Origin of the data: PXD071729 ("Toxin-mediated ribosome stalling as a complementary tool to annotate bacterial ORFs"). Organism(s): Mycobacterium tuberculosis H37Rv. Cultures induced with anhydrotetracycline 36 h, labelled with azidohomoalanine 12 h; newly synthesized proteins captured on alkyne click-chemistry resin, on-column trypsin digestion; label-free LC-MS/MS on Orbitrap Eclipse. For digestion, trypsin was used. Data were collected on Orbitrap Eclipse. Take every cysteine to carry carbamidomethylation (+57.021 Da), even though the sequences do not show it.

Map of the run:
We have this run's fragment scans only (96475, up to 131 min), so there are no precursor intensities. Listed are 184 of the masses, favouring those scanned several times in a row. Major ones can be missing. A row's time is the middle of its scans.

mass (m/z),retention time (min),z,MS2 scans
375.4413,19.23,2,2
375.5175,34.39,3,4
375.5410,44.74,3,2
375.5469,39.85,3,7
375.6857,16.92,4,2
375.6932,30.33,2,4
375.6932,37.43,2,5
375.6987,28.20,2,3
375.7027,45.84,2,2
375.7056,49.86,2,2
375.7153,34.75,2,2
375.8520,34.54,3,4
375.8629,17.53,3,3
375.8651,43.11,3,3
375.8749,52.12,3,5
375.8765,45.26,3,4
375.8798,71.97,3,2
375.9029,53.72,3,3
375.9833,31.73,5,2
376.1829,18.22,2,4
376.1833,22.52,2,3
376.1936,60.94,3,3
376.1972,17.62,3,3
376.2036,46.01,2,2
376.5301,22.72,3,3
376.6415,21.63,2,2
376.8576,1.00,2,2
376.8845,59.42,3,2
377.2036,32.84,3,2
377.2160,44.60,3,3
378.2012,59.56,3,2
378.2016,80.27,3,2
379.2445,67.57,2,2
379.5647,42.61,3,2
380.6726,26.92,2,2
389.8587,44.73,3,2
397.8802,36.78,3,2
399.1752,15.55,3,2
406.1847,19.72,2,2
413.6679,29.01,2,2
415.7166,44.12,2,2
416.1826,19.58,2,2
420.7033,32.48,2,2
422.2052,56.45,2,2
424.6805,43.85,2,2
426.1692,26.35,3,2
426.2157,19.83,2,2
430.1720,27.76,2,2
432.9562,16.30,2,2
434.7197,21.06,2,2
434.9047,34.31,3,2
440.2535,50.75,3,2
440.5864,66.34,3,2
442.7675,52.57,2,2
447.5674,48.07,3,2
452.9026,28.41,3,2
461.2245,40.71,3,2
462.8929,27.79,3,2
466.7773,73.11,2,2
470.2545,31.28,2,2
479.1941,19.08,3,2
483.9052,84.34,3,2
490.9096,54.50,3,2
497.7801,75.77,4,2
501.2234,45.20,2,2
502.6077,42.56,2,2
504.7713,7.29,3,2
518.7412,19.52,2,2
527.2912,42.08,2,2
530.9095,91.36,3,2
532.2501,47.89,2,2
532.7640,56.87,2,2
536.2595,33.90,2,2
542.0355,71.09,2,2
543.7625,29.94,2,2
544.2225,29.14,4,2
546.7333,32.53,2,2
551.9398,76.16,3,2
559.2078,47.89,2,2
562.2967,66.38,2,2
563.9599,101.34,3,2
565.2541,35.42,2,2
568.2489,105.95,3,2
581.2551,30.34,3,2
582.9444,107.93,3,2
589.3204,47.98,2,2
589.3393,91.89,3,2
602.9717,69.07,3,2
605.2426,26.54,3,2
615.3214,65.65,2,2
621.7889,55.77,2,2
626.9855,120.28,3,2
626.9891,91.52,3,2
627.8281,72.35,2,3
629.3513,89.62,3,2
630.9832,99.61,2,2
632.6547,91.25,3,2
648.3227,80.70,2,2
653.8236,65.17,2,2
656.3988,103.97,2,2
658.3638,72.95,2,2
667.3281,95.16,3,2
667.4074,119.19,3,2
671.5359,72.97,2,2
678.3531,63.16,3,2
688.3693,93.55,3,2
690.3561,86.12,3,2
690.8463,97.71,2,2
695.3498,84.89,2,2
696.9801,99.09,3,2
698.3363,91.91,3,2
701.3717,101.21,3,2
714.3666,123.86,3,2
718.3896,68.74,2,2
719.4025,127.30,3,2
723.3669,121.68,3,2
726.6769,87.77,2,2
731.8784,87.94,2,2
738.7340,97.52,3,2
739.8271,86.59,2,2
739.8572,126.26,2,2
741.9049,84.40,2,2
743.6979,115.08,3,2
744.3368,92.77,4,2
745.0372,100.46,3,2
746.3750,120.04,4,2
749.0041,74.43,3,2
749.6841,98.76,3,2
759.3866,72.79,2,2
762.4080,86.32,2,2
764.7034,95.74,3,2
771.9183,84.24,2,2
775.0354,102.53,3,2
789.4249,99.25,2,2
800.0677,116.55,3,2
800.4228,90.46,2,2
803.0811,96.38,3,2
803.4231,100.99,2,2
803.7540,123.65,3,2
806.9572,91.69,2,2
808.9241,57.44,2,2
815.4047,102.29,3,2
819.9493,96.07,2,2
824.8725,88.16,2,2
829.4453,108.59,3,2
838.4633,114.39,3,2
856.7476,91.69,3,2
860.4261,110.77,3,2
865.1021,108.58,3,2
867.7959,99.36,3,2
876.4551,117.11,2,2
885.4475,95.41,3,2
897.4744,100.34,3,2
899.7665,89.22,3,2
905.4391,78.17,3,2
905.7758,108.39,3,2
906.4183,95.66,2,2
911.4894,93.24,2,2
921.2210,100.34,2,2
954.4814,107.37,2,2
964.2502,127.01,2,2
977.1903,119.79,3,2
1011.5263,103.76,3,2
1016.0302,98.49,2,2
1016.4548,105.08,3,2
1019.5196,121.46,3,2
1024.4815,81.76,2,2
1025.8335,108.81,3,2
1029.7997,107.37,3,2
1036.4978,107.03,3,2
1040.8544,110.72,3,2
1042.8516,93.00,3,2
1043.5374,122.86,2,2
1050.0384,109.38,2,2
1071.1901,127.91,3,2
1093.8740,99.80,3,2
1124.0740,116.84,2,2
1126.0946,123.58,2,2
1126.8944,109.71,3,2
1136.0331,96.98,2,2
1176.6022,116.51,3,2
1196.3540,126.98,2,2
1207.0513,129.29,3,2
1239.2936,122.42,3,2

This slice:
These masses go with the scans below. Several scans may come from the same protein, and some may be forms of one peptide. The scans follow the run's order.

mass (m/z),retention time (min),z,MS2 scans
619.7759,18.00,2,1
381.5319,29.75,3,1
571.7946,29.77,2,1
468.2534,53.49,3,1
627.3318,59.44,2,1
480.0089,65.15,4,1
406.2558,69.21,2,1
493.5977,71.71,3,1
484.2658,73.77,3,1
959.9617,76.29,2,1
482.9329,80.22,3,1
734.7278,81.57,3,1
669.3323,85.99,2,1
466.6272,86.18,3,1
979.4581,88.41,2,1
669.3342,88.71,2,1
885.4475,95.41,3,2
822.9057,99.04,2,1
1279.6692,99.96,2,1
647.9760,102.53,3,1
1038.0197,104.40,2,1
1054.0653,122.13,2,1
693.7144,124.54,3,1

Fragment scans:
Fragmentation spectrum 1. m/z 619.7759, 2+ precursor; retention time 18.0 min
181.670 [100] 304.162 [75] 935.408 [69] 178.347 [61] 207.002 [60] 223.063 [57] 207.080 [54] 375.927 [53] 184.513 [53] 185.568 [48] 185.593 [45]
Top hit: MGTGTSERDER
Match probability: 0.55
Other possibilities: none close
Protein: Probable multifunctional mycocerosic acid synthase membrane-associated Mas (mas, I6Y231), if the peptide is right
Interpreted peaks: {"304.162": "y2"}

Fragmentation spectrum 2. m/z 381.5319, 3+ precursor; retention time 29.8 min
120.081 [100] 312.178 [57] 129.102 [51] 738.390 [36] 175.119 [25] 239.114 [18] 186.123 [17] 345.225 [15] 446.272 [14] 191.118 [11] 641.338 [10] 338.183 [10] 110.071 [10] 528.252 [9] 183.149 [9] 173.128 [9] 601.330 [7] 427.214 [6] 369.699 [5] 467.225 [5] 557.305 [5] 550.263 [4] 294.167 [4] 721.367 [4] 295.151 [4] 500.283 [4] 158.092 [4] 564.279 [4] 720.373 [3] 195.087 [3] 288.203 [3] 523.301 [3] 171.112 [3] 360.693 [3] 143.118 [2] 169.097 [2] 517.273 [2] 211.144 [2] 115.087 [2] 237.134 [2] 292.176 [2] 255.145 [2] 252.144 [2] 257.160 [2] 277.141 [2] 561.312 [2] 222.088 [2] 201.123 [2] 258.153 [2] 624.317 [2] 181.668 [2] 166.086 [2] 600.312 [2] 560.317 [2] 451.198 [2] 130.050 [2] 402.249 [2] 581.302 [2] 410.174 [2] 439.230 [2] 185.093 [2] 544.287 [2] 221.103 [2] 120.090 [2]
Top hit: THVETETGIR
Match probability: 0.99
Other possibilities: none close
Protein: Probable multifunctional mycocerosic acid synthase membrane-associated Mas (mas, I6Y231)
Interpreted peaks: {"175.119": "y1", "239.114": "b2", "345.225": "y3", "446.272": "y4", "338.183": "b3", "110.071": "imm. H", "467.225": "b4", "557.305": "y5-H2O", "550.263": "b5-H2O", "158.092": "y1-NH3", "288.203": "y2", "439.230": "a4", "221.103": "b2-H2O"}

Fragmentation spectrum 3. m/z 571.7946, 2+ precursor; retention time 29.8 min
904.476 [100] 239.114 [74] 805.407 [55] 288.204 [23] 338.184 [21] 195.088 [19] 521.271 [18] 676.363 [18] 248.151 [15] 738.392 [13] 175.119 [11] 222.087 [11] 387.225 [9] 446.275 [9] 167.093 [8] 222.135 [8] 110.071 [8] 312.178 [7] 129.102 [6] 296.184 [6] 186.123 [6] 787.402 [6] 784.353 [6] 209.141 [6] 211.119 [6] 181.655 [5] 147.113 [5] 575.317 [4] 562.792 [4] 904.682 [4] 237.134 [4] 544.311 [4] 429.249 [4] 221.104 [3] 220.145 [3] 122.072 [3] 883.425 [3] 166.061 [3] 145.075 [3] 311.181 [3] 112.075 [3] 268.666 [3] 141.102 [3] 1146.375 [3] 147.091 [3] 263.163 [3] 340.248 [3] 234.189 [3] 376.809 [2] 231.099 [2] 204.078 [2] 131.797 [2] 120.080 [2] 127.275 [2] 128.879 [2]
The same neutral mass as scan 2, in a different charge state and at about the same time. The peaks in common include scan 2's b2, b3, y1, y2 and y4.
Top hit: THVETETGIR
Match probability: 0.99
Other possibilities: none close
Protein: Probable multifunctional mycocerosic acid synthase membrane-associated Mas (mas, I6Y231)
Interpreted peaks: {"904.476": "y8", "239.114": "b2", "805.407": "y7", "288.204": "y2", "338.184": "b3", "521.271": "y9++", "676.363": "y6", "175.119": "y1", "446.275": "y4", "110.071": "imm. H", "787.402": "y7-H2O", "209.141": "internal-HV-CO", "211.119": "a2", "575.317": "y5", "562.792": "precursor-H2O++", "237.134": "internal-HV", "429.249": "y4-NH3", "221.104": "b2-H2O", "231.099": "internal-ET"}

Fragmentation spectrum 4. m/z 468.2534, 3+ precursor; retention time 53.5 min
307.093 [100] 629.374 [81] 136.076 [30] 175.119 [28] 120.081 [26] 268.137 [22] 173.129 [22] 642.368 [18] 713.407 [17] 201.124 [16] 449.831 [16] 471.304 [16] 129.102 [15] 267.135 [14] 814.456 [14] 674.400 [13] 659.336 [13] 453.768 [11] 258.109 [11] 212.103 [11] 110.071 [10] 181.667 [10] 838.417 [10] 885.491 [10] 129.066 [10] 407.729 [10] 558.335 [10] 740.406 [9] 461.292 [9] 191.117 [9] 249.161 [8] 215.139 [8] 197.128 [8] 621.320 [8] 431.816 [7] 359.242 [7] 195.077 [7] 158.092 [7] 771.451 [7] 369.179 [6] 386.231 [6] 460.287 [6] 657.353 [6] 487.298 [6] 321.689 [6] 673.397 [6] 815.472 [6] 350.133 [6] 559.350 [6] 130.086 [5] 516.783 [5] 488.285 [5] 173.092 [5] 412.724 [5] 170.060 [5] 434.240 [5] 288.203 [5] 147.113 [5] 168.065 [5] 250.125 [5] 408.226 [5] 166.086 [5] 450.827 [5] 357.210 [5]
Top hit: GAEIFATAGNPAKR
Match probability: 0.99
Other possibilities: none close
Protein: Probable multifunctional mycocerosic acid synthase membrane-associated Mas (mas, I6Y231)
Interpreted peaks: {"175.119": "y1", "120.081": "imm. F", "642.368": "y6", "713.407": "y7", "471.304": "y4", "814.456": "y8", "258.109": "b3", "885.491": "y9", "129.066": "b2", "407.729": "y8++", "158.092": "y1-NH3", "321.689": "y6++", "516.783": "y10++", "434.240": "y9-H2O++", "357.210": "y7++"}

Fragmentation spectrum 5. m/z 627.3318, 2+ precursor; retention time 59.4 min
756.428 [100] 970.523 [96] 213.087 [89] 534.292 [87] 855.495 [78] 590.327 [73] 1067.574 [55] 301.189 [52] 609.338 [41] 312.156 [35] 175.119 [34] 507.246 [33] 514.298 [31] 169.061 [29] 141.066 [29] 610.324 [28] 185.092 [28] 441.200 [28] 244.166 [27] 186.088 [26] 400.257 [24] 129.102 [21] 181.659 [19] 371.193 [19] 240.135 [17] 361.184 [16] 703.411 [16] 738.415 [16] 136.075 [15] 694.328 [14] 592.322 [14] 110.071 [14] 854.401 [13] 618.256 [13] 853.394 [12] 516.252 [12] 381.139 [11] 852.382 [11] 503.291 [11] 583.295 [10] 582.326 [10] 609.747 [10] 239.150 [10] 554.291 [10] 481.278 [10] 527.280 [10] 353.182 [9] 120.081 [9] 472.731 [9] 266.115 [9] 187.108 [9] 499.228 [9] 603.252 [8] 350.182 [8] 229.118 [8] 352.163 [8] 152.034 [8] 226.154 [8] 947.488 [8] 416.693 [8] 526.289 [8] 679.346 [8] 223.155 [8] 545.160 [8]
Top hit: unassigned
Some peaks fit a peptide that may have been co-isolated: ANPDVEINVGPK, charge 2, m/z 626.83; its peaks: b2 186.088, y2 244.166, y3 301.189, y4 400.257, y5 514.298, y7 756.428, y8 855.495, y9 970.523, y10 1067.574

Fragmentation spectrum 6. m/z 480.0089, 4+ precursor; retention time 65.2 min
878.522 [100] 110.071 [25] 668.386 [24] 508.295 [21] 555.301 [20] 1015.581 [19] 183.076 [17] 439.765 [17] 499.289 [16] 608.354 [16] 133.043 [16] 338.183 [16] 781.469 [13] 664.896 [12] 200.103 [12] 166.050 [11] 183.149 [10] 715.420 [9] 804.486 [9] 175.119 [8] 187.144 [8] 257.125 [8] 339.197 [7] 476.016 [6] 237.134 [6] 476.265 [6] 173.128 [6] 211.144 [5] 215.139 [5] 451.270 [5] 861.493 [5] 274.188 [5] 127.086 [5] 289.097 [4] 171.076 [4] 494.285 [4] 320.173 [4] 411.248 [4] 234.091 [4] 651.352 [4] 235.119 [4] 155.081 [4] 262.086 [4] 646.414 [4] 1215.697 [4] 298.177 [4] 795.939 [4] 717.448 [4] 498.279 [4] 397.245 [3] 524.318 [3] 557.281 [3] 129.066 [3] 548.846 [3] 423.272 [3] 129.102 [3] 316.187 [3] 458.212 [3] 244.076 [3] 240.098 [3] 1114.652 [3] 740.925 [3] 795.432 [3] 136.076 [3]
Top hit: AQGACTITVHPLLGSHVR
Match probability: 0.99
Other possibilities: none close
Protein: Probable multifunctional mycocerosic acid synthase membrane-associated Mas (mas, I6Y231)
Interpreted peaks: {"878.522": "y8", "110.071": "imm. H", "668.386": "y6", "508.295": "y9++", "555.301": "y5", "1015.581": "y9", "183.076": "b2-NH3", "439.765": "y8++", "499.289": "y9-H2O++", "608.354": "y11++", "133.043": "imm. C(cam)", "338.183": "internal-TVH", "781.469": "y7", "664.896": "y12++", "200.103": "b2", "183.149": "internal-PL-CO", "715.420": "y13++", "175.119": "y1", "187.144": "internal-TI-CO", "257.125": "b3", "339.197": "y9+++", "237.134": "internal-VH", "211.144": "internal-PL", "215.139": "internal-TI", "451.270": "internal-ITVH", "861.493": "y8-NH3", "274.188": "y2", "289.097": "internal-GAC", "320.173": "internal-TVH-H2O", "411.248": "y3", "234.091": "internal-CT-CO", "651.352": "y6-NH3", "235.119": "internal-HP", "262.086": "internal-CT", "1215.697": "y11", "298.177": "internal-TIT-H2O", "795.939": "y14++ isotope", "498.279": "y4", "129.066": "internal-GA", "316.187": "internal-TIT", "244.076": "internal-CT-H2O", "240.098": "b3-NH3", "1114.652": "y10", "795.432": "y14++"}

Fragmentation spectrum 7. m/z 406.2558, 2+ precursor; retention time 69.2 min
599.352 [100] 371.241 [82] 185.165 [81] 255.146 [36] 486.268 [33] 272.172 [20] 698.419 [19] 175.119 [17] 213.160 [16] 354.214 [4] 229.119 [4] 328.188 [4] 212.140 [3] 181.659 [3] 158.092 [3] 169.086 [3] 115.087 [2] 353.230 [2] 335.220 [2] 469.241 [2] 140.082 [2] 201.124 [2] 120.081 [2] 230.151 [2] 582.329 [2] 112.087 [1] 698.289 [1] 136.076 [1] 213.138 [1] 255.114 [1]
Top hit: LVLDVPR
Match probability: 0.99
Other possibilities: none close
Protein: Probable multifunctional mycocerosic acid synthase membrane-associated Mas (mas, I6Y231)
Interpreted peaks: {"599.352": "y5", "371.241": "y3", "185.165": "a2", "255.146": "y2-NH3", "486.268": "y4", "272.172": "y2", "698.419": "y6", "175.119": "y1", "213.160": "b2", "354.214": "y3-NH3", "229.119": "internal-LD", "328.188": "internal-VLD", "158.092": "y1-NH3", "353.230": "y3-H2O", "469.241": "y4-NH3", "201.124": "internal-LD-CO", "582.329": "y5-NH3", "112.087": "imm. R-NH3"}

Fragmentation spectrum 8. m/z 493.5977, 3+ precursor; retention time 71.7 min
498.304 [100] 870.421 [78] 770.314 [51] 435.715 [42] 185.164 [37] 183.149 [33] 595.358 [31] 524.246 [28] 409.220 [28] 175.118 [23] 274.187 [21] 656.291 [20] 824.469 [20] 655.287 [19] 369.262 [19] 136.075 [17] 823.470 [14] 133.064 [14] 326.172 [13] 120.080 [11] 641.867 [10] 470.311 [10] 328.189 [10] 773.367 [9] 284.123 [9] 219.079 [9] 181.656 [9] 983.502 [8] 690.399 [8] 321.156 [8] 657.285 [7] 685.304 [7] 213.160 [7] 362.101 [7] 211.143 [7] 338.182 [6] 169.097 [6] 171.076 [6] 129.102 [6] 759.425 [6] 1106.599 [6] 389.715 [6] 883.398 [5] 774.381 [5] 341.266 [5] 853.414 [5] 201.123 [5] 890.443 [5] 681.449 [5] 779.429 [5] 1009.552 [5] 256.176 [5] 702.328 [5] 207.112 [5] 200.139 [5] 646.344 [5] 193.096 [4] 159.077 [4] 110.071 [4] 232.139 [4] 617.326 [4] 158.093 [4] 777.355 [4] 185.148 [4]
Top hit: LVDAPLPAW[Dioxidation]THAR
Match probability: 0.85
Other possibilities: none close
Protein: Probable multifunctional mycocerosic acid synthase membrane-associated Mas (mas, I6Y231)
Interpreted peaks: {"870.421": "y7", "435.715": "y7++", "185.164": "a2", "175.118": "y1", "328.189": "b3", "773.367": "y6", "284.123": "internal-DAP", "983.502": "y8", "685.304": "y5-NH3", "213.160": "b2", "702.328": "y5", "110.071": "imm. H", "617.326": "b11++", "158.093": "y1-NH3"}

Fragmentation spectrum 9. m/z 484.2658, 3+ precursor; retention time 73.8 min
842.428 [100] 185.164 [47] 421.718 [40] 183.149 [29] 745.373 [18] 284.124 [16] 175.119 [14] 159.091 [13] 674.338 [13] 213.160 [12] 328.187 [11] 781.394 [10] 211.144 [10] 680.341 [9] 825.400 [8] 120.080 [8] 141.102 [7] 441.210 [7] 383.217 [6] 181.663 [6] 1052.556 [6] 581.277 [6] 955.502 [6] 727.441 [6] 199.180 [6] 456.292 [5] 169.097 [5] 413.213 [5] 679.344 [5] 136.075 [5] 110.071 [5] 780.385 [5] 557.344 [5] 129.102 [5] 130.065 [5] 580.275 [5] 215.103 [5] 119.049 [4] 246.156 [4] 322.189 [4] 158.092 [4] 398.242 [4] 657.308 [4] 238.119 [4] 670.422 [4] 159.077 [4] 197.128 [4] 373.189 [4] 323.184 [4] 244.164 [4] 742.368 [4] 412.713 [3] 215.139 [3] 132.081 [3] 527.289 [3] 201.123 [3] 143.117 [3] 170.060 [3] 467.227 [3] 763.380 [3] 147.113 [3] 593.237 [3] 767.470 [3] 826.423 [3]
Relative to scan 8, this peptide measures about 28.00 Da lighter. The peaks in common include that scan's b2, b3 and y1. Shifted by that mass, divided by the ion's charge: scan 8's y5 to 674.338, y6 to 745.373, y7 to 842.428, y7++ to 421.718, y8 to 955.502.
Top hit: LVDAPLPAW[Trp->Kynurenin]THAR
Match probability: 0.90
Other possibilities: none close
Protein: Probable multifunctional mycocerosic acid synthase membrane-associated Mas (mas, I6Y231)
Interpreted peaks: {"842.428": "y7", "185.164": "a2", "421.718": "y7++", "183.149": "internal-PL-CO", "745.373": "y6", "284.124": "internal-DAP", "175.119": "y1", "159.091": "imm. W", "674.338": "y5", "213.160": "b2", "328.187": "b3", "211.144": "internal-PL", "825.400": "y7-NH3", "141.102": "internal-AP-CO", "383.217": "y3", "1052.556": "y9", "955.502": "y8", "169.097": "internal-AP", "110.071": "imm. H", "215.103": "internal-VD", "246.156": "y2", "158.092": "y1-NH3", "657.308": "y5-NH3", "373.189": "y6++", "412.713": "y7-H2O++"}

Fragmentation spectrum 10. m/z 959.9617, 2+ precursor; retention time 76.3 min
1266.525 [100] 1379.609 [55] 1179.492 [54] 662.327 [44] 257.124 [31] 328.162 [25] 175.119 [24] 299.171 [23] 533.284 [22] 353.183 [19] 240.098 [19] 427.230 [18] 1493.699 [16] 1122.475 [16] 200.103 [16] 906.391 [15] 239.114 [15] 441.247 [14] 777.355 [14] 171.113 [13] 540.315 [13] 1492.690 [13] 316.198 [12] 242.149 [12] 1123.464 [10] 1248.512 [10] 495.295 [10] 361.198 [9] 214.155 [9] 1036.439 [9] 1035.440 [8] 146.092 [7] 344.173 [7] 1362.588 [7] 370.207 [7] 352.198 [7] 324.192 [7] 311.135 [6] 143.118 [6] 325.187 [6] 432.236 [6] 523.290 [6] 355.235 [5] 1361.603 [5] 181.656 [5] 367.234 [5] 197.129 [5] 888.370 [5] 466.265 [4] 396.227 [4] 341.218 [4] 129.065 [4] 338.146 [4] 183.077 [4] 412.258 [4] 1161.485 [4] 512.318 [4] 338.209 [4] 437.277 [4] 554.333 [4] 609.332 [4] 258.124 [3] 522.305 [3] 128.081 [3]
Top hit: VAQQLLSGSEEDETAWR
Match probability: 0.99
Other possibilities: none close
Protein: Probable multifunctional mycocerosic acid synthase membrane-associated Mas (mas, I6Y231)
Interpreted peaks: {"1266.525": "y11", "1379.609": "y12", "1179.492": "y10", "662.327": "y5", "257.124": "internal-QQ", "328.162": "internal-AQQ", "175.119": "y1", "299.171": "b3", "533.284": "y4", "427.230": "b4", "1493.699": "y13 isotope", "1122.475": "y9", "200.103": "internal-AQ", "906.391": "y7", "441.247": "internal-AQQL", "777.355": "y6", "171.113": "b2", "540.315": "b5", "1492.690": "y13", "242.149": "internal-QL", "1248.512": "y11-H2O", "361.198": "y2", "214.155": "internal-QL-CO", "1036.439": "y8 isotope", "1035.440": "y8", "344.173": "y2-NH3", "1362.588": "y12-NH3", "370.207": "internal-QQL", "143.118": "a2", "432.236": "y3", "523.290": "b5-NH3", "355.235": "internal-QLL", "1361.603": "y12-H2O", "1161.485": "y10-H2O", "512.318": "a5", "258.124": "internal-AW", "522.305": "b5-H2O"}

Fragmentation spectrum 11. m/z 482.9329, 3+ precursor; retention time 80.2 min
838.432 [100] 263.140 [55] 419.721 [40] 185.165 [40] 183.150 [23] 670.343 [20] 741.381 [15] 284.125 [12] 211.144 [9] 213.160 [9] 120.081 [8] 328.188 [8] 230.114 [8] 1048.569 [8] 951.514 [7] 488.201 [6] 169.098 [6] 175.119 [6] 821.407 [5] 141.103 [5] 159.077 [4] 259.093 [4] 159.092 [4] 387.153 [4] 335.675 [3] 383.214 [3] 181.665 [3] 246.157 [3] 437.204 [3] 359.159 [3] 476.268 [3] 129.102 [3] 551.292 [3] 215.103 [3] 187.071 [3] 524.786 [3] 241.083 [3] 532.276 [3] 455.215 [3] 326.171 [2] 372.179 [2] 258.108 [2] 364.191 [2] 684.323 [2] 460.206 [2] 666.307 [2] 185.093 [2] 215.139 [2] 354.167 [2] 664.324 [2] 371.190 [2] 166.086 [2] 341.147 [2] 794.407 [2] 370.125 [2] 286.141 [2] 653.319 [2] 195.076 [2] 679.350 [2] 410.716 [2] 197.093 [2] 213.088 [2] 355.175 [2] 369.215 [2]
Compared with scan 9, the neutral mass is about 4.00 Da lighter. Shared peaks include that scan's b2, b3, y1, y2 and y3. Moved by the same mass, divided by the ion's charge: scan 9's y5 to 670.343, y6 to 741.381, y6++ to 371.190, y7 to 838.432, y7++ to 419.721.
Top hit: LVDAPLPAWTHAR
Match probability: 0.99
Other possibilities: none close
Protein: Probable multifunctional mycocerosic acid synthase membrane-associated Mas (mas, I6Y231)
Interpreted peaks: {"838.432": "y7", "419.721": "y7++", "185.165": "a2", "183.150": "internal-PL-CO", "670.343": "y5", "741.381": "y6", "284.125": "internal-DAP", "211.144": "internal-PL", "213.160": "b2", "328.188": "b3", "1048.569": "y9", "951.514": "y8", "169.098": "internal-AP", "175.119": "y1", "821.407": "y7-NH3", "141.103": "internal-AP-CO", "159.077": "internal-DA-CO", "159.092": "imm. W", "335.675": "y5++", "383.214": "y3", "246.157": "y2", "215.103": "internal-VD", "187.071": "internal-DA", "524.786": "y9++", "664.324": "internal-PAWTHA", "371.190": "y6++", "286.141": "internal-VDA", "653.319": "y5-NH3", "410.716": "y7-H2O++", "355.175": "internal-PAW"}

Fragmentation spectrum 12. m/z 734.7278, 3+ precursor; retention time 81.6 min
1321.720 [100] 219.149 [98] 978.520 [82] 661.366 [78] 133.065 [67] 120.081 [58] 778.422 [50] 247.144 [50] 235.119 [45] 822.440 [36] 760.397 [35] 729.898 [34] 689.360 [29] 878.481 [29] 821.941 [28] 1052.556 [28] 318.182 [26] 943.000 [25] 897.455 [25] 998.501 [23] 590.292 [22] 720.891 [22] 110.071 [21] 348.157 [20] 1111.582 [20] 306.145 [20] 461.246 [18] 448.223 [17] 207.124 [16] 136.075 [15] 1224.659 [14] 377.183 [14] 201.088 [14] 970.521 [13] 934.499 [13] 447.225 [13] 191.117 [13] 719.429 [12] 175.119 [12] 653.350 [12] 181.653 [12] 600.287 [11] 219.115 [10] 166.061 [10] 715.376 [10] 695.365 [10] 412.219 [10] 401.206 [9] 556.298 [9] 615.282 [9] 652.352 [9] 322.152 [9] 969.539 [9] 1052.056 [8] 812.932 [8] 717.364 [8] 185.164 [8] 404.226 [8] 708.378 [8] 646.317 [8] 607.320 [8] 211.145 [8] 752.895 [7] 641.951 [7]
Top hit: VFAELSPHPLLTHAVEQTGR
Match probability: 0.99
Other possibilities: none close
Protein: Probable multifunctional mycocerosic acid synthase membrane-associated Mas (mas, I6Y231)
Interpreted peaks: {"1321.720": "y12", "219.149": "a2", "661.366": "y12++", "120.081": "imm. F", "778.422": "y14++", "247.144": "b2", "235.119": "internal-PH", "822.440": "y15++ isotope", "760.397": "y7", "729.898": "y13++", "689.360": "y6", "878.481": "y16++", "821.941": "y15++", "318.182": "b3", "943.000": "y17++", "897.455": "y8", "998.501": "y9", "590.292": "y5", "720.891": "y13-H2O++", "110.071": "imm. H", "348.157": "internal-FAE", "1111.582": "y10", "461.246": "y4", "207.124": "internal-PH-CO", "1224.659": "y11", "201.088": "internal-AE", "934.499": "y17-NH3++", "447.225": "b4", "191.117": "internal-FA-CO", "175.119": "y1", "219.115": "internal-FA", "401.206": "internal-AELS", "556.298": "y10++", "322.152": "internal-SPH", "1052.056": "y19++", "812.932": "y15-H2O++", "211.145": "internal-PL"}

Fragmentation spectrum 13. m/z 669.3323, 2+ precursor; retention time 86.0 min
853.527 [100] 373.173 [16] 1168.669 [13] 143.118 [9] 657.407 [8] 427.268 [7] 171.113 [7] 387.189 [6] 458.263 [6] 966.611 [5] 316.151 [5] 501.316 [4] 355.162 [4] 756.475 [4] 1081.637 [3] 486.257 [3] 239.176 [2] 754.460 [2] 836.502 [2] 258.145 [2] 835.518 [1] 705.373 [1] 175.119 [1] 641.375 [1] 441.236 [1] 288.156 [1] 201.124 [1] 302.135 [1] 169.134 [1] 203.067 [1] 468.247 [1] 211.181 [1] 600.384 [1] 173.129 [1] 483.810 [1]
Top hit: SLDMSVAALAGM[Oxidation]R
Match probability: 0.80
Other possibilities: SLDM[Oxidation]SVAALAGMR - 0.10
Protein: Probable multifunctional mycocerosic acid synthase membrane-associated Mas (mas, I6Y231)
Interpreted peaks (best match): {"316.151": "b3", "705.373": "y7", "175.119": "y1", "641.375": "y7-CH4SO", "288.156": "a3", "201.124": "b2", "173.129": "a2"}
Probably co-isolated: AVSDIPVGVGLGVR, charge 2, m/z 669.89; its peaks: b2 171.113, b3 258.145, b4 373.173, b5 486.257, y5 501.316, y6 600.384, y7 657.407, y8 756.475, y9 853.527, y10 966.611, y11 1081.637, y12 1168.669

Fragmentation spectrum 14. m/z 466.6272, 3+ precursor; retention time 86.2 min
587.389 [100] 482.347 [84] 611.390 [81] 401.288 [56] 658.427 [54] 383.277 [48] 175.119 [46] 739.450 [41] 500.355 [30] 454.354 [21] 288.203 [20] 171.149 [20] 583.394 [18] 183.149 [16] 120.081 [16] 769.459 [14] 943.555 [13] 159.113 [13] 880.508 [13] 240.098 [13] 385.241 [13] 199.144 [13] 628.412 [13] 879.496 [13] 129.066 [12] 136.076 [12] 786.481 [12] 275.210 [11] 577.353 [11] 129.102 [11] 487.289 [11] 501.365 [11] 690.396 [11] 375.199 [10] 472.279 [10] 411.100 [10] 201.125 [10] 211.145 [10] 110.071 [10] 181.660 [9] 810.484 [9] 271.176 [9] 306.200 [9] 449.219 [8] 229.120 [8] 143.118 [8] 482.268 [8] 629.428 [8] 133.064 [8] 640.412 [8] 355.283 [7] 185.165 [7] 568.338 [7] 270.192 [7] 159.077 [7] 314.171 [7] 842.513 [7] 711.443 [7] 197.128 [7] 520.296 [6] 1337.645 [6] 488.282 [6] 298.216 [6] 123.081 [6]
Top hit: RLLVEQASVILR with an M+1 precursor
Match probability: 0.99
Other possibilities: none close
Protein: Probable multifunctional mycocerosic acid synthase membrane-associated Mas (mas, I6Y231)
Interpreted peaks: {"587.389": "y5", "482.347": "b4", "611.390": "b5", "401.288": "y3", "658.427": "y6", "383.277": "b3", "175.119": "y1", "739.450": "b6", "500.355": "y4", "454.354": "a4", "288.203": "y2", "583.394": "a5", "769.459": "y7-NH3", "786.481": "y7", "201.125": "internal-VE-CO", "810.484": "b7", "271.176": "y2-NH3", "306.200": "b5++", "229.120": "internal-VE", "640.412": "y6-H2O", "355.283": "a3", "270.192": "b2", "159.077": "internal-AS"}

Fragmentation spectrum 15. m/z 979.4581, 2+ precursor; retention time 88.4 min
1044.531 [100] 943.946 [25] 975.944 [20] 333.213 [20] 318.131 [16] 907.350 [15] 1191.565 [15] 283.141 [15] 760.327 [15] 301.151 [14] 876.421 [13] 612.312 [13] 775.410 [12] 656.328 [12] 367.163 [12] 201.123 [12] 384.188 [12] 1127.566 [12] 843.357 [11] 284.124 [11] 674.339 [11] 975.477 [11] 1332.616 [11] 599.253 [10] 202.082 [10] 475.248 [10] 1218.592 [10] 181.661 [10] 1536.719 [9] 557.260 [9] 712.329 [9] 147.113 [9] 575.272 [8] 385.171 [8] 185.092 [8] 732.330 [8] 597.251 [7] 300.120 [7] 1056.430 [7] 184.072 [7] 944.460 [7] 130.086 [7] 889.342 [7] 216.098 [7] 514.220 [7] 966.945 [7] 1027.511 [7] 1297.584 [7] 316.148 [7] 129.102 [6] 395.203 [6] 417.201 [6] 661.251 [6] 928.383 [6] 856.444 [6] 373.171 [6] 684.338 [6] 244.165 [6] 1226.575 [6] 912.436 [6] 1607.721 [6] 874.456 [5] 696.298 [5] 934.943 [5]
Top hit: NTVQFAAAVQAAM[Oxidation]EDGYR
Match probability: 0.90
Other possibilities: none close
Protein: Probable multifunctional mycocerosic acid synthase membrane-associated Mas (mas, I6Y231)
Interpreted peaks: {"1056.430": "y9", "216.098": "b2", "1297.584": "y12", "395.203": "y3", "928.383": "y8"}
Probably co-isolated: TTDVTGVVTLPEGTEM[Oxidation]VM[Oxidation]PGDNTNISVK, charge 3, m/z 979.81; its peaks: y1 147.113, b3 318.131, y3 333.213, b4 417.201, b6 575.272, b7 674.339, b9 874.456, y10 1044.531, y11 1191.565

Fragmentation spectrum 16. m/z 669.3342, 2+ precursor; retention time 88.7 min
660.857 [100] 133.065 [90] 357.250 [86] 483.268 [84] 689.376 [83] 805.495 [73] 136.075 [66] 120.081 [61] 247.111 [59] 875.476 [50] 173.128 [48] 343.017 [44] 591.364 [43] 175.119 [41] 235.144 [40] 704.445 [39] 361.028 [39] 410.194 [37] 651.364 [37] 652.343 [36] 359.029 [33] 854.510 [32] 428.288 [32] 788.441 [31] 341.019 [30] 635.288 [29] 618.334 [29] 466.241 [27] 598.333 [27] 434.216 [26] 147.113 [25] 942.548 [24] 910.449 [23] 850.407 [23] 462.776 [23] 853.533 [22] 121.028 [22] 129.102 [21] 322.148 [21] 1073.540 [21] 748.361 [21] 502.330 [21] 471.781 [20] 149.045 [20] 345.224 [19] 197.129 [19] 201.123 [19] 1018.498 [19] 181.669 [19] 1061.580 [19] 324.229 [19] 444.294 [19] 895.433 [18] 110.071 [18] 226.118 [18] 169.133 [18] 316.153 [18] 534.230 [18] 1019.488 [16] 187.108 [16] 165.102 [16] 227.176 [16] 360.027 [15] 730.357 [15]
Top hit: SLDM[Oxidation]SVAALAGMR
Match probability: 0.99
Other possibilities: none close
Protein: Probable multifunctional mycocerosic acid synthase membrane-associated Mas (mas, I6Y231)
Interpreted peaks: {"689.376": "y7", "875.476": "y9", "173.128": "a2", "175.119": "y1", "788.441": "y8", "618.334": "y6", "434.216": "y4", "1073.540": "y11-CH4SO", "201.123": "b2", "316.153": "b3"}

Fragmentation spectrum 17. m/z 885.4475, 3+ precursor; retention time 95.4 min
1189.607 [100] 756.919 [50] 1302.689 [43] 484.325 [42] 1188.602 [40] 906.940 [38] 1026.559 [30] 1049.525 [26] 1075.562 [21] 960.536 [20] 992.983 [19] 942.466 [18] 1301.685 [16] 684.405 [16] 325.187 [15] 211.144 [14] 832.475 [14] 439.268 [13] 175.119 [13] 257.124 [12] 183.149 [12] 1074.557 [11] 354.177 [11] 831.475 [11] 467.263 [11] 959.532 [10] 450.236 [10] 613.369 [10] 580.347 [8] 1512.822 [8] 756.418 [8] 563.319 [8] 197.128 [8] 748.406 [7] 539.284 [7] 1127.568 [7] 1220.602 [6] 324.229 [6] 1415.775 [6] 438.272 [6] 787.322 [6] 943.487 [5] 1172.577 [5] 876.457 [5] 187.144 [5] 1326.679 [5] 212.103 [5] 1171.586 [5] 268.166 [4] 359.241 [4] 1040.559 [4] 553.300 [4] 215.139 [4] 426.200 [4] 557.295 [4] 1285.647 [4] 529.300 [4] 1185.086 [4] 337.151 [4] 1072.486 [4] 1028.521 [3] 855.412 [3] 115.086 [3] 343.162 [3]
Top hit: LTADGVLTAPQCTHYPLAEAADAIR
Match probability: 0.99
Other possibilities: none close
Protein: Probable multifunctional mycocerosic acid synthase membrane-associated Mas (mas, I6Y231)
Interpreted peaks: {"906.940": "y16++", "1026.559": "y10", "1049.525": "y19++", "992.983": "y18++", "942.466": "y17++", "175.119": "y1", "197.128": "b2-H2O", "539.284": "b6-H2O", "1127.568": "y21++", "1220.602": "y23++", "787.322": "internal-PQCTHY", "187.144": "a2", "1326.679": "y12", "268.166": "b3-H2O", "359.241": "y3", "553.300": "internal-PLAEAA", "215.139": "b2", "557.295": "b6", "529.300": "a6", "1185.086": "y22++", "343.162": "internal-ADGV"}
Probably co-isolated: AANPLINDQFAEPLVR, charge 2, m/z 884.47; its peaks: b3 257.124, b4 354.177, b5 467.263, y4 484.325, b6 580.347, y5 613.369, y6 684.405, y7 831.475, y8 959.532, y9 1074.557, y10 1188.602, y11 1301.685

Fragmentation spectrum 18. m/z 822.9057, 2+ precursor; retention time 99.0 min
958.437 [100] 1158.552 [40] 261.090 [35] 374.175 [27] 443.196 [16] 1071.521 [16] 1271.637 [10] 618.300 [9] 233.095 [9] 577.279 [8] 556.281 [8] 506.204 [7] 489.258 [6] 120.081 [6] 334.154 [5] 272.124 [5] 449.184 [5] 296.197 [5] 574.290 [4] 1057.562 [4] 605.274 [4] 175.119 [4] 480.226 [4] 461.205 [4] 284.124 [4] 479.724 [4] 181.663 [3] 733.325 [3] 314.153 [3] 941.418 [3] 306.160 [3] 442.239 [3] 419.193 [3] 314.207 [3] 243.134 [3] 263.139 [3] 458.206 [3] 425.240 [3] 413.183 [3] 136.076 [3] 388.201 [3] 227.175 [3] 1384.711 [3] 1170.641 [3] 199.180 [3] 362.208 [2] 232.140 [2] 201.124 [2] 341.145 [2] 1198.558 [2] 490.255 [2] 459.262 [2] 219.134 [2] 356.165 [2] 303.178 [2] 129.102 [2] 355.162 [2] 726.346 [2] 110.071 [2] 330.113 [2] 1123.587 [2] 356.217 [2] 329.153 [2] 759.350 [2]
Top hit: MELLSLPQDEWAGR
Match probability: 0.99
Other possibilities: none close
Protein: Probable multifunctional mycocerosic acid synthase membrane-associated Mas (mas, I6Y231)
Interpreted peaks: {"958.437": "y8", "1158.552": "y10", "261.090": "b2", "374.175": "b3", "1071.521": "y9", "1271.637": "y11", "618.300": "y5", "233.095": "a2", "556.281": "b5-H2O", "489.258": "y4", "296.197": "internal-LLS-H2O", "574.290": "b5", "175.119": "y1", "480.226": "y8++ isotope", "479.724": "y8++", "733.325": "y6", "941.418": "y8-NH3", "314.207": "internal-LLS", "243.134": "internal-EL", "227.175": "internal-LL", "1384.711": "y12", "199.180": "internal-LL-CO", "232.140": "y2", "201.124": "internal-LS", "341.145": "internal-PQD", "356.165": "b3-H2O", "303.178": "y3", "356.217": "internal-ELL"}

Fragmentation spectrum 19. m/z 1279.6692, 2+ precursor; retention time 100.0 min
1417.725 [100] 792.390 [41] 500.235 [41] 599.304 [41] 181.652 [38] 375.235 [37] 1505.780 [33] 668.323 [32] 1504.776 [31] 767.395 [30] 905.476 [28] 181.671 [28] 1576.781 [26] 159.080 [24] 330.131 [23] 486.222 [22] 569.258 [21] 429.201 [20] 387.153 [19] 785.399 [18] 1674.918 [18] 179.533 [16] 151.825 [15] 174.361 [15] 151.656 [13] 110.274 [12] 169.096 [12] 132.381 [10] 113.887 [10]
Top hit: GIDDVVVSVVASPQSTVIGGTSDTVR
Match probability: 0.90
Other possibilities: none close
Protein: Probable multifunctional mycocerosic acid synthase membrane-associated Mas (mas, I6Y231)
Interpreted peaks: {"1417.725": "y14", "792.390": "y8", "500.235": "b5", "599.304": "b6", "375.235": "y3", "1505.780": "y15 isotope", "1504.776": "y15", "767.395": "b8-H2O", "905.476": "y9", "330.131": "internal-DDV", "429.201": "internal-DDVV", "785.399": "b8"}

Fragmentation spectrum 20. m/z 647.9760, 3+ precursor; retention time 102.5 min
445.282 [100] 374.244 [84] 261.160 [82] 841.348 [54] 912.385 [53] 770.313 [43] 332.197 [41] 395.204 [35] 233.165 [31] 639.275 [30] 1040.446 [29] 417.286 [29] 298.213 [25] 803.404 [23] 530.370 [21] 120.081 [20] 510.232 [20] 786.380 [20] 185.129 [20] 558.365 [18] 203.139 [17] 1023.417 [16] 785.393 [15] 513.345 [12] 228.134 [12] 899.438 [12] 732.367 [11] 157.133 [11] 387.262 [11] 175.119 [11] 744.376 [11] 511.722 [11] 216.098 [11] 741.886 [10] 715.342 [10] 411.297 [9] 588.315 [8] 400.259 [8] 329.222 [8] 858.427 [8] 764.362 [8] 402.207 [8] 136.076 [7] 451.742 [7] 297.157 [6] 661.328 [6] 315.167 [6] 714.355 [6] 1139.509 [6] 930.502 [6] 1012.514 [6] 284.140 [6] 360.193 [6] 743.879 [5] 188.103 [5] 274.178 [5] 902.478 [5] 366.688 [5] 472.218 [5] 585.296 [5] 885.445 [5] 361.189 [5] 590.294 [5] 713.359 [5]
Against scan 15, this peptide measures about 16.00 Da lighter. Shared peaks include that scan's b2 and y3. Moved by the same mass: scan 15's y8 to 912.385, y9 to 1040.446.
Top hit: NTVQFAAAVQAAMEDGYR
Match probability: 0.99
Other possibilities: none close
Protein: Probable multifunctional mycocerosic acid synthase membrane-associated Mas (mas, I6Y231)
Interpreted peaks: {"841.348": "y7", "912.385": "y8", "770.313": "y6", "395.204": "y3", "639.275": "y5", "1040.446": "y9", "803.404": "b8", "120.081": "imm. F", "510.232": "y4", "786.380": "b8-NH3", "1023.417": "y9-NH3", "785.393": "b8-H2O", "228.134": "internal-VQ", "732.367": "b7", "175.119": "y1", "511.722": "y9-H2O++", "216.098": "b2", "715.342": "b7-NH3", "136.076": "imm. Y", "297.157": "b3-H2O", "661.328": "b6", "315.167": "b3", "714.355": "b7-H2O", "1139.509": "y10", "1012.514": "b10-H2O", "188.103": "a2", "902.478": "b9", "885.445": "b9-NH3", "361.189": "internal-FAAA", "590.294": "b5"}

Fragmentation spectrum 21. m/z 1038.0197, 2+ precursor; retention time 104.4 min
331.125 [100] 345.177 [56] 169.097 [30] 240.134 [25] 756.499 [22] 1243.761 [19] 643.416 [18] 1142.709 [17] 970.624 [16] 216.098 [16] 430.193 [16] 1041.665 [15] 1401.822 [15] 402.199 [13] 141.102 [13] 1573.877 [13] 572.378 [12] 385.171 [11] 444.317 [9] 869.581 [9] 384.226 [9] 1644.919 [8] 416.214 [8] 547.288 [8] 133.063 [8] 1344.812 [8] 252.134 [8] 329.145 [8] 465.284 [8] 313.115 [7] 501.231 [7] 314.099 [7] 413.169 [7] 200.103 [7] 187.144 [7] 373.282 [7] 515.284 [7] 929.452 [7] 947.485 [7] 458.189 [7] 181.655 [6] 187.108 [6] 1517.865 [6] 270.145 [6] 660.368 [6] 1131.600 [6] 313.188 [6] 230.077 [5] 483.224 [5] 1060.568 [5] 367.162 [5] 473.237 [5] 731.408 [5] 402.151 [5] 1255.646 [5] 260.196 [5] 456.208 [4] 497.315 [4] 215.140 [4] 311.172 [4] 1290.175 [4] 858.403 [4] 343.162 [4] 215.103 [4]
Top hit: ALAQYLADTLAEEQAAAPAAS
Match probability: 0.90
Other possibilities: none close
Protein: Probable multifunctional mycocerosic acid synthase membrane-associated Mas (mas, I6Y231)
Interpreted peaks: {"345.177": "y4", "384.226": "b4", "416.214": "y5", "547.288": "b5", "947.485": "b9", "660.368": "b6", "1131.600": "b11", "1060.568": "b10", "731.408": "b7"}
Probably co-isolated: TNDVAGDGTTTATILAQALIK, charge 2, m/z 1037.56; its peaks: b2 216.098, y2 260.196, b3 331.125, y3 373.282, b4 430.193, y4 444.317, b5 501.231, y5 572.378, y6 643.416, y7 756.499, y8 869.581, y9 970.624, y10 1041.665, y11 1142.709, y12 1243.761, y13 1344.812, y16 1573.877, y17 1644.919

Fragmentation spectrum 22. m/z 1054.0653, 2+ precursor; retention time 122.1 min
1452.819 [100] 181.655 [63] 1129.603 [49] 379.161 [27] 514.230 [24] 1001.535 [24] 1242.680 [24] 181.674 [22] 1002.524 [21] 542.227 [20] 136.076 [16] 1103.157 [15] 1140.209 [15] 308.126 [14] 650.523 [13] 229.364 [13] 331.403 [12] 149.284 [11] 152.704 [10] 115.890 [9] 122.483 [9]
Top hit: AYSGYIPILGAPW[Dioxidation]LADLVR
Match probability: 0.35
Other possibilities: none close
Protein: Probable multifunctional mycocerosic acid synthase membrane-associated Mas (mas, I6Y231), if the peptide is right
Interpreted peaks: {"1452.819": "y13", "1129.603": "y10", "379.161": "b4", "514.230": "a5", "1001.535": "y8", "1242.680": "y11", "542.227": "b5", "136.076": "imm. Y", "308.126": "internal-YSG"}

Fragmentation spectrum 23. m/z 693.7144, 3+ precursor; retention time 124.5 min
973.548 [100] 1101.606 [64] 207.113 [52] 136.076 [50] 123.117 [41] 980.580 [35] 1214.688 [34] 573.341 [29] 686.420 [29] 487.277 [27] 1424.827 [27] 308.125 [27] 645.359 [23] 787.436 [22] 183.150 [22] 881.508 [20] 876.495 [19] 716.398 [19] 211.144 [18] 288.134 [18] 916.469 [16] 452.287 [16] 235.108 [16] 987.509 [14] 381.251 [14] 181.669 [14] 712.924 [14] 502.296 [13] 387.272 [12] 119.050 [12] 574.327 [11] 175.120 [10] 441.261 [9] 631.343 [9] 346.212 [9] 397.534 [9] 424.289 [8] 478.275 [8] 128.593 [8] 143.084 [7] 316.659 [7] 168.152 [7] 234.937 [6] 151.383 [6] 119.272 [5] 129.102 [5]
Top hit: AYSGYIPILGAPW[Trp->Kynurenin]LADLVR
Match probability: 0.90
Other possibilities: none close
Protein: Probable multifunctional mycocerosic acid synthase membrane-associated Mas (mas, I6Y231)
Interpreted peaks: {"973.548": "y8", "1101.606": "y10", "207.113": "a2", "136.076": "imm. Y", "1214.688": "y11", "573.341": "y5", "686.420": "y6", "487.277": "y8++", "1424.827": "y13", "308.125": "internal-YSG", "183.150": "internal-IP-CO", "876.495": "y7", "211.144": "internal-IP", "288.134": "internal-PW[Trp->Kynurenin]", "452.287": "internal-PILGA", "235.108": "b2", "381.251": "internal-PILG", "712.924": "y13++", "502.296": "y4", "387.272": "y3", "175.120": "y1", "478.275": "y8-H2O++"}

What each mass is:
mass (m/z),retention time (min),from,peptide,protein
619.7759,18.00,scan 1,MGTGTSERDER (uncertain),"mas, if the peptide is right"
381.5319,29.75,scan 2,THVETETGIR,mas
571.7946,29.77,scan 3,THVETETGIR,mas
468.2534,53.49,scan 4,GAEIFATAGNPAKR,mas
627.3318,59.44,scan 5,not assigned,-
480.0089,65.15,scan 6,AQGACTITVHPLLGSHVR,mas
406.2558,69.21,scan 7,LVLDVPR,mas
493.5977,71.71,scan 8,LVDAPLPAW[Dioxidation]THAR,mas
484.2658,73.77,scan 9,LVDAPLPAW[Trp->Kynurenin]THAR,mas
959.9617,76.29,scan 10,VAQQLLSGSEEDETAWR,mas
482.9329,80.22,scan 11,LVDAPLPAWTHAR,mas
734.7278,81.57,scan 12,VFAELSPHPLLTHAVEQTGR,mas
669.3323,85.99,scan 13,SLDMSVAALAGM[Oxidation]R (site uncertain),mas
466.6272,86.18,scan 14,RLLVEQASVILR with an M+1 precursor,mas
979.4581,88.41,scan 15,NTVQFAAAVQAAM[Oxidation]EDGYR,mas
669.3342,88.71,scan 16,SLDM[Oxidation]SVAALAGMR,mas
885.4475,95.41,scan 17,LTADGVLTAPQCTHYPLAEAADAIR,mas
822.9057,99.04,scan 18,MELLSLPQDEWAGR,mas
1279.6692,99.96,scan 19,GIDDVVVSVVASPQSTVIGGTSDTVR,mas
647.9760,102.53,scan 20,NTVQFAAAVQAAMEDGYR,mas
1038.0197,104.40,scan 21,ALAQYLADTLAEEQAAAPAAS,mas
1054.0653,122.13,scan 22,AYSGYIPILGAPW[Dioxidation]LADLVR (only a guess),"mas, if the peptide is right"
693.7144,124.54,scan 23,AYSGYIPILGAPW[Trp->Kynurenin]LADLVR,mas

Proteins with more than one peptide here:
- Scans 2, 3, 4, 6, 7, 8, 9, 10, 11, 12, 13, 14, 15, 16, 17, 18, 19, 20, 21 and 23: 15 peptides of Probable multifunctional mycocerosic acid synthase membrane-associated Mas (mas, I6Y231). These scans cover residues 679-704, 779-829, 863-875, 887-904, 1374-1390, 1583-1596, 1704-1728, 1739-1745, 1976-1994, 2017-2030, 2033-2044, 2068-2077 and 2091-2111 of its 2111 residues. Scans 1 and 22 may belong here too.